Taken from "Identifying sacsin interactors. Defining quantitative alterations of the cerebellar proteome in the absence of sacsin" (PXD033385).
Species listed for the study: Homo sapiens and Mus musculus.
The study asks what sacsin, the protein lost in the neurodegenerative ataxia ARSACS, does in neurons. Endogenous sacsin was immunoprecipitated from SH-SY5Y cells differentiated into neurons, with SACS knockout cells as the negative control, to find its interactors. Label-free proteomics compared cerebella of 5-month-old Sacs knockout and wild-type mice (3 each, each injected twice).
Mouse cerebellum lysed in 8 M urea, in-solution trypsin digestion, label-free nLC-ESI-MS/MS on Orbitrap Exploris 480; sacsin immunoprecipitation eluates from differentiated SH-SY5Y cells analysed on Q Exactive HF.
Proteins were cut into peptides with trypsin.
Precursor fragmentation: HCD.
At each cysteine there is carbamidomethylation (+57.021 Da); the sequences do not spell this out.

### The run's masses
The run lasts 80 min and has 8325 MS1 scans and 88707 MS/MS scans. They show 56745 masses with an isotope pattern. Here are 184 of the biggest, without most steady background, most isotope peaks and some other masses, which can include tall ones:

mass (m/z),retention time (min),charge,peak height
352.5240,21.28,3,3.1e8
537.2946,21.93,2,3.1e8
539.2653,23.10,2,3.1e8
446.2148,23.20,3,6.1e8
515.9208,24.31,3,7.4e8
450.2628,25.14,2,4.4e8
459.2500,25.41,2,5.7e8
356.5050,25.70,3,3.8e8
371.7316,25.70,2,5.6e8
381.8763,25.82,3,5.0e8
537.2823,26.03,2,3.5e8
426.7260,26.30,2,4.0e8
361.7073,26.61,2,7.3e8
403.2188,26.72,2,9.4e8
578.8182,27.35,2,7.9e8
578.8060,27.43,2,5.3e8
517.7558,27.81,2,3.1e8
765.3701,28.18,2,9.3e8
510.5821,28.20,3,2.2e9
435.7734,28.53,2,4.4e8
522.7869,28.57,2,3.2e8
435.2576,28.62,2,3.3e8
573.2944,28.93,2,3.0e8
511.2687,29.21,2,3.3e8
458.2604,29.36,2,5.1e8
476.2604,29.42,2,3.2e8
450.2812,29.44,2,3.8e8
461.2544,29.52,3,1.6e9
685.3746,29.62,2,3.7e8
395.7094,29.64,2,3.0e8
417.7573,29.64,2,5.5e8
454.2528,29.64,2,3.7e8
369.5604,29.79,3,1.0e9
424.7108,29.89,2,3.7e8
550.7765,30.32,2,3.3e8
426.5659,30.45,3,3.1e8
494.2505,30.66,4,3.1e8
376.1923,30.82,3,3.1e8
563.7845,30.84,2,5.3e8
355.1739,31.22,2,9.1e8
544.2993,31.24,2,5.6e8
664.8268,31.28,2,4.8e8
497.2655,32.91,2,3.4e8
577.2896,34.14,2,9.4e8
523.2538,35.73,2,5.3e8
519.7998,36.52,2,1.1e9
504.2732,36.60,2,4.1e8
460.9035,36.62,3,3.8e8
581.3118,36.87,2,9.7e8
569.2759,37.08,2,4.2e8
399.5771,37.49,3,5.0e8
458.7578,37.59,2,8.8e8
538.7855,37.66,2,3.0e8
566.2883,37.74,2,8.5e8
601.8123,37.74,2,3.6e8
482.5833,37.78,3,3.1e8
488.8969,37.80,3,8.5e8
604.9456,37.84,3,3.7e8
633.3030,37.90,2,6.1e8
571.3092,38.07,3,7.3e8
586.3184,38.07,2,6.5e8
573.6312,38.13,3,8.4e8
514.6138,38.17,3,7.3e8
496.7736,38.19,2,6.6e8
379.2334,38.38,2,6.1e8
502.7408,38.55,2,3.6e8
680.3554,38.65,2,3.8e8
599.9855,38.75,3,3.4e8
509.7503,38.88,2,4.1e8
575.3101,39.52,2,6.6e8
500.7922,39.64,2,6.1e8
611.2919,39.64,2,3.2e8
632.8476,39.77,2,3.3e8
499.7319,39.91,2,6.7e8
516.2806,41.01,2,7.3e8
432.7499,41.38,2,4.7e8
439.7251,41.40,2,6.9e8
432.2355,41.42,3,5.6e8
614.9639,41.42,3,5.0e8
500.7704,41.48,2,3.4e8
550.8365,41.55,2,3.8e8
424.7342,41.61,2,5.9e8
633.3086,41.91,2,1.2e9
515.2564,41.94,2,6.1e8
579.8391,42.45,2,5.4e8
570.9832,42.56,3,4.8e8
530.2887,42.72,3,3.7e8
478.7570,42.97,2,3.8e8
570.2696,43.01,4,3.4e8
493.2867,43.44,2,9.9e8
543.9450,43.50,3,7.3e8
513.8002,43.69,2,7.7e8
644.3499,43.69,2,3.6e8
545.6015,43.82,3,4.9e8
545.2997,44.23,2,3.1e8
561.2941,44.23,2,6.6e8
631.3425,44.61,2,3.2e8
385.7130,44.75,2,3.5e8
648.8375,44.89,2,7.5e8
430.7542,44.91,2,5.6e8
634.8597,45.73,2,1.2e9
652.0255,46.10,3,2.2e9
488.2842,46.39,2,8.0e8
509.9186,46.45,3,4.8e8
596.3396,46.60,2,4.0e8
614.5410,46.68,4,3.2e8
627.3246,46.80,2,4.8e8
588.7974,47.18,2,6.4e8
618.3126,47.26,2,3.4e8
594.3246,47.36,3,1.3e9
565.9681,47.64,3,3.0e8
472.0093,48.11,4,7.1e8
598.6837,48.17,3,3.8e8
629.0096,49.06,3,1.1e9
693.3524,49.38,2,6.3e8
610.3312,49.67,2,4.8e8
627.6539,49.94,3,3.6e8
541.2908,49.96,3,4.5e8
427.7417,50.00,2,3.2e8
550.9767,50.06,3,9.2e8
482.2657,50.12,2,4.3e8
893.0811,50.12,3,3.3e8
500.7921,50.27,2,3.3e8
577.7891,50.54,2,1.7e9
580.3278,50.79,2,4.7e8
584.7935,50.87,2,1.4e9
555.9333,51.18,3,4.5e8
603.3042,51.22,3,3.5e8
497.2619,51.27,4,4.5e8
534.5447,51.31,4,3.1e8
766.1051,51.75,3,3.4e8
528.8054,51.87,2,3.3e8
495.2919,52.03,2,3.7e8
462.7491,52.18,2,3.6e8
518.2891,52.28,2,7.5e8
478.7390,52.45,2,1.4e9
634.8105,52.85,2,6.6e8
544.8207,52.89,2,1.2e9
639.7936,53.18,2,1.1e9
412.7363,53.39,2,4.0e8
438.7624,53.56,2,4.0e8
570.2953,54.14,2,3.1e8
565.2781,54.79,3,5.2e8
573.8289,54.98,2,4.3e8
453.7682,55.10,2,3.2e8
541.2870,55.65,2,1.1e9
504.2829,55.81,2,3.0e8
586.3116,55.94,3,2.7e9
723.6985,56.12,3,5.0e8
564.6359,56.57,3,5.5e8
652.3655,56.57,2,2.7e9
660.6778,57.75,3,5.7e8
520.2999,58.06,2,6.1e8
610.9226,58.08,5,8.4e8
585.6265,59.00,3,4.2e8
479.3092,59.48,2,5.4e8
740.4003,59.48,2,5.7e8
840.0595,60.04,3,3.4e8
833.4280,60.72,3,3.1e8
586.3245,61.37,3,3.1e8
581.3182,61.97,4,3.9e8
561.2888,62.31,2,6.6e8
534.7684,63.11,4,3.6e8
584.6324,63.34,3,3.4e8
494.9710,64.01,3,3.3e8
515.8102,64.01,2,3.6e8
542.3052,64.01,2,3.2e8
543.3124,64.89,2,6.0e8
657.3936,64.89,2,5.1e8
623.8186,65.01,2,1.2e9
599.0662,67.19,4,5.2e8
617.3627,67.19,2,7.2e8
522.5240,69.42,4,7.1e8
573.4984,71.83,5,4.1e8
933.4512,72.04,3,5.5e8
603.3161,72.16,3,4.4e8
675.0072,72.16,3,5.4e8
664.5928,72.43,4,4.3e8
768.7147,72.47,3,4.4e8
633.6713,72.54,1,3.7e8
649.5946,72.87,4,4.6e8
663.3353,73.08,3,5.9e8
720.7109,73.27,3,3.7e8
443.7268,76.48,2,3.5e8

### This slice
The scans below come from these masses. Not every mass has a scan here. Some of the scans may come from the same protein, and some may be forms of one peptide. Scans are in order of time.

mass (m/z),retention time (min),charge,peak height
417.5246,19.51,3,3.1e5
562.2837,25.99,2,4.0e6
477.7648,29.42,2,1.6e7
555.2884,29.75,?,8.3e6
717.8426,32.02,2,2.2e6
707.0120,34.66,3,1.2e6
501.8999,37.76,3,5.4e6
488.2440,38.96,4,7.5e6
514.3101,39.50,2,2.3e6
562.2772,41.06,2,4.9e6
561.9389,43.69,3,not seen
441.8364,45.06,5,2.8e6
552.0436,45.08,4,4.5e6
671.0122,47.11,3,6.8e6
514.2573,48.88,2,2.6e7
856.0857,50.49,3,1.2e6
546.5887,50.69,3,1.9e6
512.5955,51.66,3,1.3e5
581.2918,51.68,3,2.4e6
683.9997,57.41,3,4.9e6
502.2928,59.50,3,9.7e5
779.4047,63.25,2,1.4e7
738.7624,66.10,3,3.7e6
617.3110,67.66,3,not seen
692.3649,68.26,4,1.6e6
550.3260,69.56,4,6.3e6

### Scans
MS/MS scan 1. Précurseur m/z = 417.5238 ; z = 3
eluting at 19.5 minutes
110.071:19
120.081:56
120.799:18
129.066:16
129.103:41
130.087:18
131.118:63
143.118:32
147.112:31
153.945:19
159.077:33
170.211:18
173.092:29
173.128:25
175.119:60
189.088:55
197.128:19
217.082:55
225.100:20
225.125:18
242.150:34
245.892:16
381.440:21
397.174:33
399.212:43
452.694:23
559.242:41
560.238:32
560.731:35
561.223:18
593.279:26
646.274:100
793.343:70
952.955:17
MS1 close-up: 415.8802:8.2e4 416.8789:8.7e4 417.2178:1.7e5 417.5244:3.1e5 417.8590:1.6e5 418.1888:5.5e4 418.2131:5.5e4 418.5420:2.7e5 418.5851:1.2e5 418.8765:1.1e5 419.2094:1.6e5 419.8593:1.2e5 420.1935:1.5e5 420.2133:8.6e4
Proposed peptides:
* LQSEFSCSHR | 99%
From: A-kinase anchor protein SPHKAP (Sphkap, Q6NSW3)
Explained peaks:
m/z 175.119: y1
m/z 399.212: y3
m/z 559.242: y4
m/z 646.274: y5
m/z 793.343: y6
m/z 397.174: y6 2+
m/z 242.150: b2
m/z 452.694: y7-H2O 2+
m/z 560.238: y9-H2O 2+
m/z 560.731: y9-NH3 2+
m/z 225.125: b2-NH3
m/z 189.088: int(SE-CO)
m/z 217.082: int(SE)
m/z 225.100: int(SH)
m/z 110.071: immonium H
m/z 120.081: immonium F

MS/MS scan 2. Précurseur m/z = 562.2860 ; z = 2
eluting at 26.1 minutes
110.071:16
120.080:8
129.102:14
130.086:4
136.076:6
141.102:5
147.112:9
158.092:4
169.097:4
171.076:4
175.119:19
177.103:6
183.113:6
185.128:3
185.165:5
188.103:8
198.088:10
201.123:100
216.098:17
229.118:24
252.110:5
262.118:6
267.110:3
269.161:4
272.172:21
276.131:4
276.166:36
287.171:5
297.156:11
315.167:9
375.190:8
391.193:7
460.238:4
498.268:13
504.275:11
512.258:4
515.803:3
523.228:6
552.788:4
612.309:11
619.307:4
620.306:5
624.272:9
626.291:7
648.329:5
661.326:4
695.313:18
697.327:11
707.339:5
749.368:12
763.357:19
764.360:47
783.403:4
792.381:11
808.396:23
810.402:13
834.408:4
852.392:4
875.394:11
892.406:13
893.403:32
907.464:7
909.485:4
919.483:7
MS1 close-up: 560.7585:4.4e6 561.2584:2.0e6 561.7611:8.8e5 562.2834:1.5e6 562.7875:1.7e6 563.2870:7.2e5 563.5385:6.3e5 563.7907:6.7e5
Proposed peptides:
* GFGLHNPEPR | 99%
From: Inactive dipeptidyl peptidase 10 (Dpp10, Q6NXK7)
Explained peaks:
m/z 175.119: y1
m/z 272.172: y2
m/z 498.268: y4
m/z 612.309: y5
m/z 749.368: y6
m/z 375.190: y6 2+
m/z 919.483: y8
m/z 460.238: y8 2+
m/z 262.118: b3
m/z 512.258: b5
m/z 852.392: b8
m/z 158.092: y1-NH3
m/z 177.103: a2
m/z 110.071: immonium H
m/z 120.080: immonium F
Likely interfering peptide: DLEGSDIDTR, charge 2, m/z 560.76; its peaks: b2 229.118, y2 276.166, y3 391.193, y4 504.275, y5 619.307, y7 763.357, y8 892.406

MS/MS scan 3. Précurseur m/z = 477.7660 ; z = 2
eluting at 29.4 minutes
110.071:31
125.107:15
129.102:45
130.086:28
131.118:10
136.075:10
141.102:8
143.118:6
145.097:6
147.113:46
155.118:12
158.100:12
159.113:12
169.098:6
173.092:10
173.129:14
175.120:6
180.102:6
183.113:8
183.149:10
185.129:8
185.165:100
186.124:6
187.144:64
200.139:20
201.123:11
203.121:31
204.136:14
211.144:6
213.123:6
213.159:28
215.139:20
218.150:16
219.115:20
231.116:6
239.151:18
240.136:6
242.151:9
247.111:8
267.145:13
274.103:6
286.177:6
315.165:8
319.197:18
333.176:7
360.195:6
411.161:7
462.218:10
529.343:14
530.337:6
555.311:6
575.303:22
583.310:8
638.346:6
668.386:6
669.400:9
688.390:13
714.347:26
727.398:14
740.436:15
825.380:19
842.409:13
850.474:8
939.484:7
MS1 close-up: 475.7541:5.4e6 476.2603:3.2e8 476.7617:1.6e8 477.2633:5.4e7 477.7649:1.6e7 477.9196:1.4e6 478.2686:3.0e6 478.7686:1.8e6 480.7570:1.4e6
Proposed peptides: not identified

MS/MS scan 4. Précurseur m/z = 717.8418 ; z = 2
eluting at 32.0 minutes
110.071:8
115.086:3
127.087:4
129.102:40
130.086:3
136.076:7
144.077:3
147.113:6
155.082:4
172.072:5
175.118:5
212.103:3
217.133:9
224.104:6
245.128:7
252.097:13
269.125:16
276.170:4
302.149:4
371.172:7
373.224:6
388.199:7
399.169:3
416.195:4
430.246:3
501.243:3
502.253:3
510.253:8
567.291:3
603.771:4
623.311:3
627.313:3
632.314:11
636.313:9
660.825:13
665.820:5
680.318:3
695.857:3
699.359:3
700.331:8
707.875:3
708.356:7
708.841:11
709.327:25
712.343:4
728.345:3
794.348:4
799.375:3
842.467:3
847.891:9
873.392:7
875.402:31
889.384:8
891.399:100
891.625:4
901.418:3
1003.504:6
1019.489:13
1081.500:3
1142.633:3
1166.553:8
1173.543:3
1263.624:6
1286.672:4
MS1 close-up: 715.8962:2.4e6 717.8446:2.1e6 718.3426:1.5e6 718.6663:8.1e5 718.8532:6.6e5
Proposed peptides: no confident match

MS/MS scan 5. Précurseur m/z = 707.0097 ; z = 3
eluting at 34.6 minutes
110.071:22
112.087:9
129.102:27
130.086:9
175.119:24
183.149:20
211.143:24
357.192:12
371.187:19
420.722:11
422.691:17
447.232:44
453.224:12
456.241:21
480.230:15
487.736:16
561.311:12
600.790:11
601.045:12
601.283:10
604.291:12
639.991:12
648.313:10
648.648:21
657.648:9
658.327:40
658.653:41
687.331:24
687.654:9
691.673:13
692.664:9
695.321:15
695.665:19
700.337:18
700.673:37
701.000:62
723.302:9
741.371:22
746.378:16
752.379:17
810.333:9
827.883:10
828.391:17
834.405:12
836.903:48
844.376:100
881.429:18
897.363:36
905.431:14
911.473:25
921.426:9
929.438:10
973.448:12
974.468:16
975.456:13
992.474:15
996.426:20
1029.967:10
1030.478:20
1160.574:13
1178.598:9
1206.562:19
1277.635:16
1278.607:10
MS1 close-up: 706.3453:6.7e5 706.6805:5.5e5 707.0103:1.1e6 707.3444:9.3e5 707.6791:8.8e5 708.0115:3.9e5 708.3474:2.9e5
Proposed peptides: no reliable match

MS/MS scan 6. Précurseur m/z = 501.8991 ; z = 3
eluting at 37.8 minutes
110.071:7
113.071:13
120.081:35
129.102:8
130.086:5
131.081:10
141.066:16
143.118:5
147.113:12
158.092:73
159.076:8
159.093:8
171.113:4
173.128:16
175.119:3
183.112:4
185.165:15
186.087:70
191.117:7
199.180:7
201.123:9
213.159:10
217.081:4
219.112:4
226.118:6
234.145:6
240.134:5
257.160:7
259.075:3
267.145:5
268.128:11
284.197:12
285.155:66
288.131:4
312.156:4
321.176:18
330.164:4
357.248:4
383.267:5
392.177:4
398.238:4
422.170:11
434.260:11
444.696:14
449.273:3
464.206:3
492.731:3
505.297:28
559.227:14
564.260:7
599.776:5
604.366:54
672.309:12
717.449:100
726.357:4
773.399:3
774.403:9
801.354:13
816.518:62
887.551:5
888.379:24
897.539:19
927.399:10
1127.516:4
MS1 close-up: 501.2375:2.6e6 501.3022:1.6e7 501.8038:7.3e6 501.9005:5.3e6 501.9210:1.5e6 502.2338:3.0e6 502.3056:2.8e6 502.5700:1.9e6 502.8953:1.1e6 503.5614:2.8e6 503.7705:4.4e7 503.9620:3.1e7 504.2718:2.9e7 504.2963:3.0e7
Proposed peptides: no confident match

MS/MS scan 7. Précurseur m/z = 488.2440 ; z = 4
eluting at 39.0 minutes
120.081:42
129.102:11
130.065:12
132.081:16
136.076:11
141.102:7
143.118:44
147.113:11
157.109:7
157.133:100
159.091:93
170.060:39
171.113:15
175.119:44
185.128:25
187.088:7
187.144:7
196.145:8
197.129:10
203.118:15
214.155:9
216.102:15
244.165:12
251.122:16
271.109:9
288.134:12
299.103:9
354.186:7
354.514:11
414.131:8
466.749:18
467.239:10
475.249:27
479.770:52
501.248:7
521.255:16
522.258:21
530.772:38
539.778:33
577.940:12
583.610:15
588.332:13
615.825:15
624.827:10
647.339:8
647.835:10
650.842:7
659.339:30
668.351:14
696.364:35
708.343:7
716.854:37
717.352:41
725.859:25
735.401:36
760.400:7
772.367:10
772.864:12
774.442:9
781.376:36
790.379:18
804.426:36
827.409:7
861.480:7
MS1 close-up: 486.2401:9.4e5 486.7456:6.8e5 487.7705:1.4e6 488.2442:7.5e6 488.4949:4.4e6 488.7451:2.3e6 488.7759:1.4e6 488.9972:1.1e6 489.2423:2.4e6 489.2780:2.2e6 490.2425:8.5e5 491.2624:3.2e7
Proposed peptides:
* ALWEDSGIQNAYDRRR | 99%
From: Guanine nucleotide-binding protein subunit alpha-13 (Gna13, P27601)
Explained peaks:
m/z 175.119: y1
m/z 244.165: y3 2+
m/z 539.778: y8 2+
m/z 624.827: y10 2+
m/z 668.351: y11 2+
m/z 725.859: y12 2+
m/z 790.379: y13 2+
m/z 185.128: b2
m/z 157.109: y1-H2O
m/z 466.749: y7-H2O 2+
m/z 467.239: y7-NH3 2+
m/z 530.772: y8-H2O 2+
m/z 615.825: y10-H2O 2+
m/z 659.339: y11-H2O 2+
m/z 716.854: y12-H2O 2+
m/z 717.352: y12-NH3 2+
m/z 781.376: y13-H2O 2+
m/z 157.133: a2
m/z 143.118: int(GI-CO)
m/z 171.113: int(GI)
m/z 136.076: immonium Y
m/z 159.091: immonium W

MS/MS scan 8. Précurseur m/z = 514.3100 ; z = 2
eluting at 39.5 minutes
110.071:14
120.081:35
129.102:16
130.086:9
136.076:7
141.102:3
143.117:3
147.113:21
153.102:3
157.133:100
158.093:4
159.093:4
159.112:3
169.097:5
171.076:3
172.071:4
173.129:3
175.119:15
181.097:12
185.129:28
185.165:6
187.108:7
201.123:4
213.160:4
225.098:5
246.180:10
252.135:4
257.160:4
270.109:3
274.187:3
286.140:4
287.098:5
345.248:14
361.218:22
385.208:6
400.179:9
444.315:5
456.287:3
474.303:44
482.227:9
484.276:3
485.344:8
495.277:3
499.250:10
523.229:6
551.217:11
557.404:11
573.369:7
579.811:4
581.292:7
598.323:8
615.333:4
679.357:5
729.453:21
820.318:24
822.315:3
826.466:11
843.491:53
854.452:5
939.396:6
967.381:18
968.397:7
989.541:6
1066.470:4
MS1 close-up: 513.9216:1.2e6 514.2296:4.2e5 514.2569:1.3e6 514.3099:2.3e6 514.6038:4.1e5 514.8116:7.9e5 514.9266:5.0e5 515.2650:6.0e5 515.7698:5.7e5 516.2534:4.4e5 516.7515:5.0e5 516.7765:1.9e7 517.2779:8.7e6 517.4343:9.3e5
Proposed peptides:
* ALNGDLVVVK | 99%
From: DIS3-like exonuclease 2 (Dis3l2, Q8CI75)
Explained peaks:
m/z 147.113: y1
m/z 246.180: y2
m/z 345.248: y3
m/z 444.315: y4
m/z 557.404: y5
m/z 729.453: y7
m/z 843.491: y8
m/z 185.129: b2
m/z 129.102: y1-H2O
m/z 130.086: y1-NH3
m/z 826.466: y8-NH3
m/z 157.133: a2
m/z 286.140: int(GDL)
m/z 287.098: int(NGD)
m/z 385.208: int(GDLV)
m/z 400.179: int(LNGD)

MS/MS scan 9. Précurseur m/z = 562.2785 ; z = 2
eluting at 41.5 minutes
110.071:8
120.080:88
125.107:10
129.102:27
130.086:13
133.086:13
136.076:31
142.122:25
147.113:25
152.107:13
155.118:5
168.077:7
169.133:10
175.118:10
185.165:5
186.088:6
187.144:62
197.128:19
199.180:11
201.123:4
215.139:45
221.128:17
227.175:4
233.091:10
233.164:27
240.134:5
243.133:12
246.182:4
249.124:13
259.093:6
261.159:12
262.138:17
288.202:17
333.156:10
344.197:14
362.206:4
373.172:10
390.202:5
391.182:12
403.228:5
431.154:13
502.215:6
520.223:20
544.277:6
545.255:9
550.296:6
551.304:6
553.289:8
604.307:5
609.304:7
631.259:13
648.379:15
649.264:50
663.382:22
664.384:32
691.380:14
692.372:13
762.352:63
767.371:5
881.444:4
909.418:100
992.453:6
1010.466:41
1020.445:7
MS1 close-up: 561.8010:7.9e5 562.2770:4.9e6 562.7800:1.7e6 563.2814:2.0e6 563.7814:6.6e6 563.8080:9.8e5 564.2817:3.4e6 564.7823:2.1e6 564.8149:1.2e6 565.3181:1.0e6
Proposed peptides:
* LTFLEEEDK | 99%
From: Dipeptidyl peptidase 3 (Dpp3, Q99KK7)
Explained peaks:
m/z 147.113: y1
m/z 262.138: y2
m/z 391.182: y3
m/z 520.223: y4
m/z 649.264: y5
m/z 762.352: y6
m/z 909.418: y7
m/z 1010.466: y8
m/z 215.139: b2
m/z 362.206: b3
m/z 129.102: y1-H2O
m/z 130.086: y1-NH3
m/z 373.172: y3-H2O
m/z 502.215: y4-H2O
m/z 631.259: y5-H2O
m/z 992.453: y8-H2O
m/z 197.128: b2-H2O
m/z 344.197: b3-H2O
m/z 187.144: a2
m/z 221.128: int(TF-CO)
m/z 233.164: int(FL-CO)
m/z 243.133: int(LE)
m/z 249.124: int(TF)
m/z 259.093: int(EE)
m/z 261.159: int(FL)
m/z 390.202: int(FLE)
m/z 120.080: immonium F

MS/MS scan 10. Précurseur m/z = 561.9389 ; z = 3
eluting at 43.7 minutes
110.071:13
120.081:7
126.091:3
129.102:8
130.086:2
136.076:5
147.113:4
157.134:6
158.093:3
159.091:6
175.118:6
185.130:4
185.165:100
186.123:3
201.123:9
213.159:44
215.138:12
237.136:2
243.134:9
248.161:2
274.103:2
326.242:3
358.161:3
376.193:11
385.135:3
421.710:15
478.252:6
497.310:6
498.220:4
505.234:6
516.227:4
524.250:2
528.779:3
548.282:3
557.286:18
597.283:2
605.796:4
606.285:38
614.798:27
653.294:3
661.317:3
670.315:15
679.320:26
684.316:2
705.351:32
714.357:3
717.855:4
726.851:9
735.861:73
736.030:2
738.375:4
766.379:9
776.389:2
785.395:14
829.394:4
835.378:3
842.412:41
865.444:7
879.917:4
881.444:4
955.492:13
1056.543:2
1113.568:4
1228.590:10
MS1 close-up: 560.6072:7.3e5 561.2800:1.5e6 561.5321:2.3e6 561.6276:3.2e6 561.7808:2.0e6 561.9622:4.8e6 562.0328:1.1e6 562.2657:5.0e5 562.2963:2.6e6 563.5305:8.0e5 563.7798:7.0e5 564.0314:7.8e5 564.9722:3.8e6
Proposed peptides: unidentified

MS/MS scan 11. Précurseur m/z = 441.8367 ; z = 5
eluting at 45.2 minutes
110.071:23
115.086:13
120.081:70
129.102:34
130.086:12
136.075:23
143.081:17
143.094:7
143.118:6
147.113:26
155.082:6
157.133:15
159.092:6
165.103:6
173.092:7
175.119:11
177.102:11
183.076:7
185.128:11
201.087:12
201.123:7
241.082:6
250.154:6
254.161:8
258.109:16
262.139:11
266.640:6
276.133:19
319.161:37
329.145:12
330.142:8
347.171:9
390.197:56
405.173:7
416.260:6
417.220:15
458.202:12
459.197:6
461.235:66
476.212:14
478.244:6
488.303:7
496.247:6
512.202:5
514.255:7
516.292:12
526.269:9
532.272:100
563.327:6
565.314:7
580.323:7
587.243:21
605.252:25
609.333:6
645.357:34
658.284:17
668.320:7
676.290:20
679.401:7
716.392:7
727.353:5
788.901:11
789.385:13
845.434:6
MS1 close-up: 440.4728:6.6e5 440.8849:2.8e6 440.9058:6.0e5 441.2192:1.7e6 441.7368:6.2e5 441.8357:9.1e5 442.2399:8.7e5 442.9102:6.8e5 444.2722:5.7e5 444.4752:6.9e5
Proposed peptides:
* RPYVIAGLHFDQEVNRYK | 99%
From: Ethanolamine-phosphate cytidylyltransferase (Pcyt2, Q922E4)
Explained peaks:
m/z 147.113: y1
m/z 580.323: y4
m/z 679.401: y5
m/z 526.269: y8 2+
m/z 668.320: y10 2+
m/z 788.901: y13 2+
m/z 845.434: y14 2+
m/z 254.161: b2
m/z 417.220: b3
m/z 516.292: b4
m/z 129.102: y1-H2O
m/z 130.086: y1-NH3
m/z 110.071: immonium H
m/z 120.081: immonium F
m/z 136.075: immonium Y
Likely interfering peptide: EAFQEALAAAGDK, charge 3, m/z 440.89; its peaks: b2 201.087, y2 262.139, y3 319.161, y4 390.197, y5 461.235, b4 476.212, y6 532.272, b5 605.252, y7 645.357, b6 676.290, y8 716.392

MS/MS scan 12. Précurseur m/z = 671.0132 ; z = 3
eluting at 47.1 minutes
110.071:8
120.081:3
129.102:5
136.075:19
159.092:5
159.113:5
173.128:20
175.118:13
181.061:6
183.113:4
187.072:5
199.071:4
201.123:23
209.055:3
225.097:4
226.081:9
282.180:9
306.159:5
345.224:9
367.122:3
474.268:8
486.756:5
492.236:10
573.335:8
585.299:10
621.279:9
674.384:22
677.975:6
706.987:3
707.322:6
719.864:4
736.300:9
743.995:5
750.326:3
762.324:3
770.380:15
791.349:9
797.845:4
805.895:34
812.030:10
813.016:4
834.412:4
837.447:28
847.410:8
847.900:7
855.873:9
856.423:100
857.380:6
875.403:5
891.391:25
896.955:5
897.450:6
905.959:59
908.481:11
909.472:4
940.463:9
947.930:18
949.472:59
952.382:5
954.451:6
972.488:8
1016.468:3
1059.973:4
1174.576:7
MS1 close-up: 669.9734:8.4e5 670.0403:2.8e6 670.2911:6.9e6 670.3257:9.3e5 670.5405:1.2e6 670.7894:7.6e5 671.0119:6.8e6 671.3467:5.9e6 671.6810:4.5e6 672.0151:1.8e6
Proposed peptides:
* LSVTATRENMAYTVEGIR | 99%
From: Cytochrome b-c1 complex subunit 2, mitochondrial (Uqcrc2, Q9DB77)
Explained peaks:
m/z 175.118: y1
m/z 345.224: y3
m/z 474.268: y4
m/z 674.384: y6
m/z 837.447: y7
m/z 908.481: y8
m/z 770.380: y13 2+
m/z 805.895: y14 2+
m/z 856.423: y15 2+
m/z 905.959: y16 2+
m/z 949.472: y17 2+
m/z 201.123: b2
m/z 486.756: b9 2+
m/z 1174.576: b11
m/z 847.410: y15-H2O 2+
m/z 847.900: y15-NH3 2+
m/z 896.955: y16-H2O 2+
m/z 897.450: y16-NH3 2+
m/z 940.463: y17-H2O 2+
m/z 183.113: b2-H2O
m/z 282.180: b3-H2O
m/z 173.128: a2
m/z 187.072: int(EG)
m/z 136.075: immonium Y

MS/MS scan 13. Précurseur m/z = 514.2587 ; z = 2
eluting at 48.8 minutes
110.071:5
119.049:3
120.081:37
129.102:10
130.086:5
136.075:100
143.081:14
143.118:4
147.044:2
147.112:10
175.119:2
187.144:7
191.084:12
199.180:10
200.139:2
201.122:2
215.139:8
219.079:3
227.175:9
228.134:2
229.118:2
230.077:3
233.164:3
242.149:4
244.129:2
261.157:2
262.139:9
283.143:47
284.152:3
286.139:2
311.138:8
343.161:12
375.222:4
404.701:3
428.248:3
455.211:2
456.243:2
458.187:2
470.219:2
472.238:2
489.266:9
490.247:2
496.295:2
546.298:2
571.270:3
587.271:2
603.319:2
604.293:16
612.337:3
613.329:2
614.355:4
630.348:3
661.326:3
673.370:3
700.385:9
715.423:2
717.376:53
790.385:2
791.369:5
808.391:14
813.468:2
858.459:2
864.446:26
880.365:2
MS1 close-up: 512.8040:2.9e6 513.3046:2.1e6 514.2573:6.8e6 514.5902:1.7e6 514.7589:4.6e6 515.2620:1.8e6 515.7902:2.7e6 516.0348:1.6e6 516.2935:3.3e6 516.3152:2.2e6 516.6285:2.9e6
Proposed peptides:
* YFLDNLDK | 99%
From: Guanine nucleotide-binding protein subunit alpha-13 (Gna13, P27601)
Explained peaks:
m/z 147.112: y1
m/z 262.139: y2
m/z 375.222: y3
m/z 489.266: y4
m/z 604.293: y5
m/z 717.376: y6
m/z 864.446: y7
m/z 311.138: b2
m/z 129.102: y1-H2O
m/z 130.086: y1-NH3
m/z 244.129: y2-H2O
m/z 472.238: y4-NH3
m/z 587.271: y5-NH3
m/z 283.143: a2
m/z 200.139: int(NL-CO)
m/z 201.122: int(LD-CO)
m/z 228.134: int(NL)
m/z 229.118: int(LD)
m/z 230.077: int(DN)
m/z 343.161: int(LDN)
m/z 456.243: int(LDNL)
m/z 458.187: int(DNLD)
m/z 120.081: immonium F
m/z 136.075: immonium Y

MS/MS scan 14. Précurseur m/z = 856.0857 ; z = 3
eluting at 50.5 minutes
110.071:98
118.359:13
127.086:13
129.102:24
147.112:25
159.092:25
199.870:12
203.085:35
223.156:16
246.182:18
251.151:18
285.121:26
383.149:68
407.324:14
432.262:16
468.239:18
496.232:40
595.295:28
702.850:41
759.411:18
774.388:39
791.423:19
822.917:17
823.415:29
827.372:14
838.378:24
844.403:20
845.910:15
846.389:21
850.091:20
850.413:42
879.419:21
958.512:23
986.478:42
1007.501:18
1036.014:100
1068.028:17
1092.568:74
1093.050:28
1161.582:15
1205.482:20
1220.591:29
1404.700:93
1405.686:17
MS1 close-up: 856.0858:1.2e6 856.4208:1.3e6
Proposed peptides:
* MNHIVTLSEHPSFDQAAGQAWVK | 99%
From: A-kinase anchor protein SPHKAP (Sphkap, Q6NSW3)
Explained peaks:
m/z 147.112: y1
m/z 246.182: y2
m/z 432.262: y3
m/z 759.411: y7
m/z 958.512: y9
m/z 1220.591: y11
m/z 1404.700: y13
m/z 702.850: y13 2+
m/z 879.419: y16 2+
m/z 986.478: y18 2+
m/z 1036.014: y19 2+
m/z 1092.568: y20 2+
m/z 774.388: y21 3+
m/z 383.149: b3
m/z 496.232: b4
m/z 595.295: b5
m/z 129.102: y1-H2O
m/z 827.372: y15-NH3 2+
m/z 791.423: b7-H2O
m/z 1007.501: b9-H2O
m/z 468.239: a4
m/z 850.091: precursor-H2O 3+
m/z 850.413: precursor-NH3 3+
m/z 223.156: int(HI-CO)
m/z 251.151: int(HI)
m/z 110.071: immonium H
m/z 159.092: immonium W

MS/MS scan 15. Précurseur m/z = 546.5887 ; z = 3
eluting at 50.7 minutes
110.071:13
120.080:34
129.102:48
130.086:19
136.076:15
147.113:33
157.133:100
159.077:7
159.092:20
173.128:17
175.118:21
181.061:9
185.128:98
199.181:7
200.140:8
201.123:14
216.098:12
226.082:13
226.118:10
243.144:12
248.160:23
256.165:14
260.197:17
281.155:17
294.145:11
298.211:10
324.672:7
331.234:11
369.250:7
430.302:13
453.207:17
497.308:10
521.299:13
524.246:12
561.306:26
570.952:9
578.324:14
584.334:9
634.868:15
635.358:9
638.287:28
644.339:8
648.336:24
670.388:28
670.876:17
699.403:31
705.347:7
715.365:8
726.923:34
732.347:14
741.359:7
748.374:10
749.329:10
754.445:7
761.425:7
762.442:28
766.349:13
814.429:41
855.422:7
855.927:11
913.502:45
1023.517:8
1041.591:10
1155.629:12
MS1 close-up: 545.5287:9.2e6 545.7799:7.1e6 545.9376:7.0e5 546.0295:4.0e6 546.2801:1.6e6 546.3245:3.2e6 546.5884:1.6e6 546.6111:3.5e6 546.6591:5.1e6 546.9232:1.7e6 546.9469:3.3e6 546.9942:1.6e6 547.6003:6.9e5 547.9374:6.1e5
Proposed peptides:
* ALWEDSGIQNAYDR | 90%
From: Guanine nucleotide-binding protein subunit alpha-13 (Gna13, P27601)
Explained peaks:
m/z 175.118: y1
m/z 453.207: y3
m/z 524.246: y4
m/z 638.287: y5
m/z 766.349: y6
m/z 185.128: b2
m/z 157.133: a2
m/z 136.076: immonium Y
m/z 159.092: immonium W

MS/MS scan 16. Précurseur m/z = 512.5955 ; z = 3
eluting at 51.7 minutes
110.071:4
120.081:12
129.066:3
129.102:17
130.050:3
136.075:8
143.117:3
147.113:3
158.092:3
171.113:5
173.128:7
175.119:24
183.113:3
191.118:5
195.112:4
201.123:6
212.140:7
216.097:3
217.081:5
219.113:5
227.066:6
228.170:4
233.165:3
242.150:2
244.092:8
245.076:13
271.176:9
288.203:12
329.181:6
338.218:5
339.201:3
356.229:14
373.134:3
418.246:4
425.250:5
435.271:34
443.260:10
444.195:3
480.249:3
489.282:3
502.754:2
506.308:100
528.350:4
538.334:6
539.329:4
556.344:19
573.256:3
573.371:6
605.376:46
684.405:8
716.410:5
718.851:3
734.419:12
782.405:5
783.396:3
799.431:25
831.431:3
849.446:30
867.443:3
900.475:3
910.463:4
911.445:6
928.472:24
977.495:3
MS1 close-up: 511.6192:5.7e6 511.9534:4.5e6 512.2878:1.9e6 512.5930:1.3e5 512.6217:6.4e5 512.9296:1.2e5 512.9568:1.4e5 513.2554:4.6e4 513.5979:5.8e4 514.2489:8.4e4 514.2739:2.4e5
Proposed peptides:
* VGDIFHAVVQYCK | 65%
From: A-kinase anchor protein SPHKAP (Sphkap, Q6NSW3), if the peptide is right
Explained peaks:
m/z 147.113: y1
m/z 867.443: y7
m/z 502.754: y8 2+
m/z 718.851: y12 2+
m/z 129.102: a2
m/z 110.071: immonium H
m/z 120.081: immonium F
m/z 136.075: immonium Y
Likely interfering peptide: KVQSLQDEVAFLR, charge 3, m/z 511.62; its peaks: y1 175.119, b2 228.170, y2 288.203, b3 356.229, y3 435.271, b4 443.260, y4 506.308, b5 556.344, y5 605.376, b6 684.405, y6 734.419, b7 799.431, y7 849.446, b8 928.472

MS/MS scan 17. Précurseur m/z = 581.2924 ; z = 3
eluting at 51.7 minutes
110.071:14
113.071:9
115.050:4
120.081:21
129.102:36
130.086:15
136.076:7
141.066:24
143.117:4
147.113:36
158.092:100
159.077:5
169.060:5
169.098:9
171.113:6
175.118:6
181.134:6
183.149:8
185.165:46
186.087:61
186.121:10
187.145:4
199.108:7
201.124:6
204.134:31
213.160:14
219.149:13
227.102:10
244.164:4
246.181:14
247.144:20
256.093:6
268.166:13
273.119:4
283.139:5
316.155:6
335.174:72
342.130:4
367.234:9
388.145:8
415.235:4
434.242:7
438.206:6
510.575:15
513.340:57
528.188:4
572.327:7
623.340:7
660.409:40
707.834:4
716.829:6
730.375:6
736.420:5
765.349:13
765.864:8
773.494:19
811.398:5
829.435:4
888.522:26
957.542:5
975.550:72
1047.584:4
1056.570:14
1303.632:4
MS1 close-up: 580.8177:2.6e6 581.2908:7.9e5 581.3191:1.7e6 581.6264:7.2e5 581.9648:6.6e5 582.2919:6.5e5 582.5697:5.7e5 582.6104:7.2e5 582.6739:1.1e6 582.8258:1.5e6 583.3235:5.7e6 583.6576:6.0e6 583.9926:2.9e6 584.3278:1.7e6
Proposed peptides:
* LVPEDADEHLFSLEK | 90%
From: Putative glutathione-specific gamma-glutamylcyclotransferase 2 (Chac2, Q9CQG1)
Explained peaks:
m/z 147.113: y1
m/z 623.340: y5
m/z 736.420: y6
m/z 1303.632: y11
m/z 716.829: y12 2+
m/z 765.349: y13 2+
m/z 510.575: y13 3+
m/z 213.160: b2
m/z 129.102: y1-H2O
m/z 130.086: y1-NH3
m/z 186.121: y3-H2O 2+
m/z 707.834: y12-H2O 2+
m/z 185.165: a2
m/z 110.071: immonium H
m/z 120.081: immonium F
Likely interfering peptide: NASDLFPAVVK, charge 2, m/z 580.81; its peaks: b2 186.087, y2 246.181, b3 273.119, b4 388.145, y5 513.340, y6 660.409, y7 773.494, y8 888.522, y9 975.550

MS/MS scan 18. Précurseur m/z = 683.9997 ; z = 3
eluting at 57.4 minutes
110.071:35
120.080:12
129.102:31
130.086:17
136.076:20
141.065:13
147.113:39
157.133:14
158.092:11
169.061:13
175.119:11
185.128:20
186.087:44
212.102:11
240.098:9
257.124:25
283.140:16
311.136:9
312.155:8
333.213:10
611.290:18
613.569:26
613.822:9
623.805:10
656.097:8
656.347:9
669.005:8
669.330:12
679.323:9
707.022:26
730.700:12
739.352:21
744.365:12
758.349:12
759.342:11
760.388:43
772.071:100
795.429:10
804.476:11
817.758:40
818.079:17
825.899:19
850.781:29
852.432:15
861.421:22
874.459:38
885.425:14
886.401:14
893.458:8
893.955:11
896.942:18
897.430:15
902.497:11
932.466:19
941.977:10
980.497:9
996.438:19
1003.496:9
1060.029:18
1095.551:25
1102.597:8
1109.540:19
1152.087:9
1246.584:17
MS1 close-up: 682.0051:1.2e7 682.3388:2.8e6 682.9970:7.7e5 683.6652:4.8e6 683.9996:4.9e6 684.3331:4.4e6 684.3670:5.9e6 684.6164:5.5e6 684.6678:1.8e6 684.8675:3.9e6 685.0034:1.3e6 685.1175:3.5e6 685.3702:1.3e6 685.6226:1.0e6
Proposed peptides:
* ETVINPETGEQIQSWYR | 90%
* ANAAAYLQHLCFENEGIK isolated at M+1 | 5%
The fragments do not clearly separate these candidates.
From: Dipeptidyl peptidase 3 (Dpp3, Q99KK7)
Explained peaks under the best match:
m/z 175.119: y1
m/z 611.290: y4
m/z 739.352: y5
m/z 852.432: y6
m/z 980.497: y7
m/z 1109.540: y8
m/z 158.092: y1-NH3
m/z 312.155: b3-H2O
m/z 136.076: immonium Y

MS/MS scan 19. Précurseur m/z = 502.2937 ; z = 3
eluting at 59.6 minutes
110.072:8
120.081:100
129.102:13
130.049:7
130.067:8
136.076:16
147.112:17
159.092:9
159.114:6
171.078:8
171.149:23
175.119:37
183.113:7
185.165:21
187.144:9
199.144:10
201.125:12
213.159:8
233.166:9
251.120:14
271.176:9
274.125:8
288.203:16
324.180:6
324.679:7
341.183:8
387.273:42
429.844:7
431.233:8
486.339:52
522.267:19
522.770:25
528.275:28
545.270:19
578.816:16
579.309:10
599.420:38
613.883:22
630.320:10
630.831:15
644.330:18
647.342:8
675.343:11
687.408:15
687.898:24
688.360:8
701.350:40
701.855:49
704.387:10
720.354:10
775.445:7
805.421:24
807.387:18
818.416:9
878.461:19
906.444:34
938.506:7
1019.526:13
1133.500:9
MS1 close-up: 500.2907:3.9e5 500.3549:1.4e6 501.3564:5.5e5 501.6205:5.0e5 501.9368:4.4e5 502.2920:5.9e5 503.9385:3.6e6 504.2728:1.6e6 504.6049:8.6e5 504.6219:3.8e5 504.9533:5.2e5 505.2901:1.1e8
Proposed peptides:
* MFLRGDSVIVVLR | 99%
From: Small nuclear ribonucleoprotein Sm D2 (Snrpd2, P62317)
Explained peaks:
m/z 175.119: y1
m/z 288.203: y2
m/z 387.273: y3
m/z 486.339: y4
m/z 599.420: y5
m/z 613.883: y11 2+
m/z 687.408: y12 2+
m/z 720.354: b6
m/z 807.387: b7
m/z 906.444: b8
m/z 1019.526: b9
m/z 271.176: y2-NH3
m/z 251.120: a2
m/z 171.149: int(VV-CO)
m/z 185.165: int(VI-CO)
m/z 199.144: int(VV)
m/z 213.159: int(VI)
m/z 120.081: immonium F

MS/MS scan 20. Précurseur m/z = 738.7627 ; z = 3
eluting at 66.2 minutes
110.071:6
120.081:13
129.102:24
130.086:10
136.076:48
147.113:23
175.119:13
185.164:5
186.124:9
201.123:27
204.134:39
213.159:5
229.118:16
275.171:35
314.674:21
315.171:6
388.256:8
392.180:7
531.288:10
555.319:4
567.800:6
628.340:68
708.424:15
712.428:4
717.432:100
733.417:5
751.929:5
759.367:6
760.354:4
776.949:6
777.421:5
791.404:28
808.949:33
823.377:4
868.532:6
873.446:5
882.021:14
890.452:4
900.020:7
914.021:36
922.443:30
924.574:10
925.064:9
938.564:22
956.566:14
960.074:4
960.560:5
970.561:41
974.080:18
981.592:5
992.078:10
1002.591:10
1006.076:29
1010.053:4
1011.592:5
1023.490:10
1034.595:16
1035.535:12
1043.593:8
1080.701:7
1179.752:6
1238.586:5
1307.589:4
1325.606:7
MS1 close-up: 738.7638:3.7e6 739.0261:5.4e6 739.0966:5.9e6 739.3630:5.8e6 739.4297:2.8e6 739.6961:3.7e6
Proposed peptides:
* M[+15.9949]FLRGDSVIVVLRNPLIAGK | 99%
From: Small nuclear ribonucleoprotein Sm D2 (Snrpd2, P62317)
Explained peaks:
m/z 147.113: y1
m/z 204.134: y2
m/z 275.171: y3
m/z 388.256: y4
m/z 712.428: y7
m/z 868.532: y8
m/z 1080.701: y10
m/z 1179.752: y11
m/z 823.377: b7
m/z 922.443: b8
m/z 1035.535: b9
m/z 567.800: b10 2+
m/z 751.929: b13 2+
m/z 808.949: b14 2+
m/z 914.021: b16 2+
m/z 970.561: b17 2+
m/z 1006.076: b18 2+
m/z 1034.595: b19 2+
m/z 129.102: y1-H2O
m/z 130.086: y1-NH3
m/z 186.124: y2-H2O
m/z 717.432: precursor-CH4SO 3+
m/z 120.081: immonium F
Likely interfering peptide: DLYANTVLSGGTTMYPGIADR, charge 3, m/z 739.02; its peaks: y1 175.119, b2 229.118, b3 392.180, y5 531.288, y6 628.340, y7 791.404, y9 1023.490, y12 1238.586, y13 1325.606

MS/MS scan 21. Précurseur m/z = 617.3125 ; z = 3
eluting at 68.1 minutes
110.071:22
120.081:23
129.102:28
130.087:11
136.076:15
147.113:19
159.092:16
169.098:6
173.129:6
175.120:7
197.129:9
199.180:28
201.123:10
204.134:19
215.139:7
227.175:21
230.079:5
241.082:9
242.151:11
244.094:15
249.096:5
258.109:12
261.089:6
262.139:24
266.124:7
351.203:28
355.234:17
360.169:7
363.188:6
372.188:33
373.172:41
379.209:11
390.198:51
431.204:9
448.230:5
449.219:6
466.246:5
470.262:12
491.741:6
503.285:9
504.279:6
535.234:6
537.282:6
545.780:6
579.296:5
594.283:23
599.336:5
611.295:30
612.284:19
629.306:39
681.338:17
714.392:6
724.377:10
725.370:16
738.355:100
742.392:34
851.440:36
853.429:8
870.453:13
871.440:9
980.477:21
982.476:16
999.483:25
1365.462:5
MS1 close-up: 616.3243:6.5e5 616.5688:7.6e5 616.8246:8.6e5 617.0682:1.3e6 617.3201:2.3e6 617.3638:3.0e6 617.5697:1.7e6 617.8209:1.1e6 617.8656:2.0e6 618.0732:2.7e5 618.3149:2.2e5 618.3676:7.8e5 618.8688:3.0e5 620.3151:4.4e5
Proposed peptides:
* QHLSYLQEIGSGWFGK | 99%
From: Serine/threonine-protein kinase LMTK3 (Lmtk3, Q5XJV6)
Explained peaks:
m/z 147.113: y1
m/z 204.134: y2
m/z 351.203: y3
m/z 537.282: y4
m/z 681.338: y6
m/z 738.355: y7
m/z 851.440: y8
m/z 980.477: y9
m/z 266.124: b2
m/z 379.209: b3
m/z 466.246: b4
m/z 629.306: b5
m/z 742.392: b6
m/z 870.453: b7
m/z 999.483: b8
m/z 129.102: y1-H2O
m/z 130.087: y1-NH3
m/z 249.096: b2-NH3
m/z 448.230: b4-H2O
m/z 449.219: b4-NH3
m/z 611.295: b5-H2O
m/z 612.284: b5-NH3
m/z 724.377: b6-H2O
m/z 725.370: b6-NH3
m/z 363.188: b6-NH3 2+
m/z 853.429: b7-NH3
m/z 982.476: b8-NH3
m/z 491.741: b8-NH3 2+
m/z 714.392: a6
m/z 173.129: int(LS-CO)
m/z 201.123: int(LS)
m/z 242.151: int(LQ)
m/z 258.109: int(QE)
m/z 110.071: immonium H
m/z 120.081: immonium F
m/z 136.076: immonium Y
m/z 159.092: immonium W

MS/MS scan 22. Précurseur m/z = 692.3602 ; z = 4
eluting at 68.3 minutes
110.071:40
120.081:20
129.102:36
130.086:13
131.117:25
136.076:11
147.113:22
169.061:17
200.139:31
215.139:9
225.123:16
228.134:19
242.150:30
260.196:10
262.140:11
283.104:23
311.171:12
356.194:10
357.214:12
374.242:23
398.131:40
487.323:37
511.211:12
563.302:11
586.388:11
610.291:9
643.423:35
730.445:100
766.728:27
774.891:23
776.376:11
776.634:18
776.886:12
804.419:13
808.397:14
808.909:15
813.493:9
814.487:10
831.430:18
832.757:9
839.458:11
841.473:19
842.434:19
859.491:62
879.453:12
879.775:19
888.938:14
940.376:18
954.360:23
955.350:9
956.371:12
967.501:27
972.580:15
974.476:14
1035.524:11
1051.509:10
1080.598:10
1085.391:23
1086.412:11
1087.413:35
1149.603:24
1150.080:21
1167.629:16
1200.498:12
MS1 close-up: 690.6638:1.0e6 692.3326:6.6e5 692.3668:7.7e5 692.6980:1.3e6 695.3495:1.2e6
Proposed peptides:
* IQNIGEQGHMALLGHSLGAYISTLDK | 90%
From: Pyridoxal-dependent decarboxylase domain-containing protein 1 (Pdxdc1, Q99K01)
Explained peaks:
m/z 147.113: y1
m/z 262.140: y2
m/z 563.302: y5
m/z 839.458: y7
m/z 967.501: y9
m/z 1080.598: y10
m/z 1167.629: y11
m/z 1149.603: y22 2+
m/z 766.728: y22 3+
m/z 804.419: y23 3+
m/z 842.434: y24 3+
m/z 242.150: b2
m/z 356.194: b3
m/z 129.102: y1-H2O
m/z 130.086: y1-NH3
m/z 357.214: y3-H2O
m/z 225.123: b2-NH3
m/z 110.071: immonium H
m/z 136.076: immonium Y

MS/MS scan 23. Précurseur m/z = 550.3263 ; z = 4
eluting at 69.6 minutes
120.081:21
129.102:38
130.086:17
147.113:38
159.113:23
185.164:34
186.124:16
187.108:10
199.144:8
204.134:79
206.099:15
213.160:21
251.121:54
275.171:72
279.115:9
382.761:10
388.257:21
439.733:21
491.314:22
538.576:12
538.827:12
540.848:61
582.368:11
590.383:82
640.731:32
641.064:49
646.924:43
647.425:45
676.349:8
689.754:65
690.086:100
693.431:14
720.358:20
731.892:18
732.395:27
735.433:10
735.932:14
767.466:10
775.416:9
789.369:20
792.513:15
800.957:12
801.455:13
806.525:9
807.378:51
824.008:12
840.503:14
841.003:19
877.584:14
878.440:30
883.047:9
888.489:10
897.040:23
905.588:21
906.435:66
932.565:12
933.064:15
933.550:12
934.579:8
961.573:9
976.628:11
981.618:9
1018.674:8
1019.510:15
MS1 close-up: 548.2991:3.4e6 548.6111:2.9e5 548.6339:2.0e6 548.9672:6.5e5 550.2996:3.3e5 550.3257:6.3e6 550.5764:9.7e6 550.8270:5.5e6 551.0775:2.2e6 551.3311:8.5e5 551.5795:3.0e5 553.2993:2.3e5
Compared with scan 20, this peptide measures about 15.99 Da lighter. Recurring here: scan 20's y1, y2, y3 and y4. Shifted by that mass, divided by the ion's charge: scan 20's b7 to 807.378, b14 2+ to 800.957.
Proposed peptides:
* MFLRGDSVIVVLRNPLIAGK | 99%
From: Small nuclear ribonucleoprotein Sm D2 (Snrpd2, P62317)
Explained peaks:
m/z 147.113: y1
m/z 204.134: y2
m/z 275.171: y3
m/z 388.257: y4
m/z 981.618: y9
m/z 491.314: y9 2+
m/z 540.848: y10 2+
m/z 590.383: y11 2+
m/z 646.924: y12 2+
m/z 640.731: y18 3+
m/z 689.754: y19 3+
m/z 279.115: b2
m/z 720.358: b6
m/z 807.378: b7
m/z 800.957: b14 2+
m/z 129.102: y1-H2O
m/z 130.086: y1-NH3
m/z 186.124: y2-H2O
m/z 187.108: y2-NH3
m/z 789.369: b7-H2O
m/z 251.121: a2
m/z 185.164: int(VI-CO)
m/z 199.144: int(VV)
m/z 213.160: int(VI)
m/z 120.081: immonium F
m/z 641.064: y18 3+ iso1
m/z 647.425: y12 2+ iso1
m/z 690.086: y19 3+ iso1
m/z 801.455: b14 2+ iso1

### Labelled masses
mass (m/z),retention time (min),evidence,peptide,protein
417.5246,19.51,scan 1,LQSEFSCSHR,Sphkap
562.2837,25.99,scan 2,GFGLHNPEPR,Dpp10
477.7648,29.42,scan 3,no label,-
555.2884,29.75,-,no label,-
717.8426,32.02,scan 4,no label,-
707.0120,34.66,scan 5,no label,-
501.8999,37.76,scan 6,no label,-
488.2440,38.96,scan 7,ALWEDSGIQNAYDRRR,Gna13
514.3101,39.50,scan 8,ALNGDLVVVK,Dis3l2
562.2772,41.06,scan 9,LTFLEEEDK,Dpp3
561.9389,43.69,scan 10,no label,-
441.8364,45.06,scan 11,RPYVIAGLHFDQEVNRYK,Pcyt2
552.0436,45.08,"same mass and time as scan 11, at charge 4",RPYVIAGLHFDQEVNRYK,Pcyt2
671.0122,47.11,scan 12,LSVTATRENMAYTVEGIR,Uqcrc2
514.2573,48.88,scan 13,YFLDNLDK,Gna13
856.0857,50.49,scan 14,MNHIVTLSEHPSFDQAAGQAWVK,Sphkap
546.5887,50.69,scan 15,ALWEDSGIQNAYDR,Gna13
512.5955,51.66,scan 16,VGDIFHAVVQYCK (uncertain),"Sphkap, if the peptide is right"
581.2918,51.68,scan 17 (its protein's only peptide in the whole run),LVPEDADEHLFSLEK,Chac2 (rests on one peptide)
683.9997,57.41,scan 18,ETVINPETGEQIQSWYR,Dpp3
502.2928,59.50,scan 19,MFLRGDSVIVVLR,Snrpd2
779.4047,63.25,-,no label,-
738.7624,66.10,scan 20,M[+15.9949]FLRGDSVIVVLRNPLIAGK,Snrpd2
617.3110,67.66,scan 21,QHLSYLQEIGSGWFGK,Lmtk3
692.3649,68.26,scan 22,IQNIGEQGHMALLGHSLGAYISTLDK,Pdxdc1
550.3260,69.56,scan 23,MFLRGDSVIVVLRNPLIAGK,Snrpd2

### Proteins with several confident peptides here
- Scans 1 and 14: 2 peptides of A-kinase anchor protein SPHKAP (Sphkap, Q6NSW3). These scans cover residues 724-746 and 792-801 of its 1687 residues. Scan 16 may belong here too.
- Scans 7, 13 and 15: 3 peptides of Guanine nucleotide-binding protein subunit alpha-13 (Gna13, P27601). These scans cover residues 151-166 and 176-183 of its 377 residues.
- Scans 9 and 18: 2 peptides of Dipeptidyl peptidase 3 (Dpp3, Q99KK7). These scans cover residues 424-432 and 474-490 of its 738 residues.
- Scans 19, 20 and 23: 2 peptides of Small nuclear ribonucleoprotein Sm D2 (Snrpd2, P62317). These scans cover residues 99-118 of its 118 residues.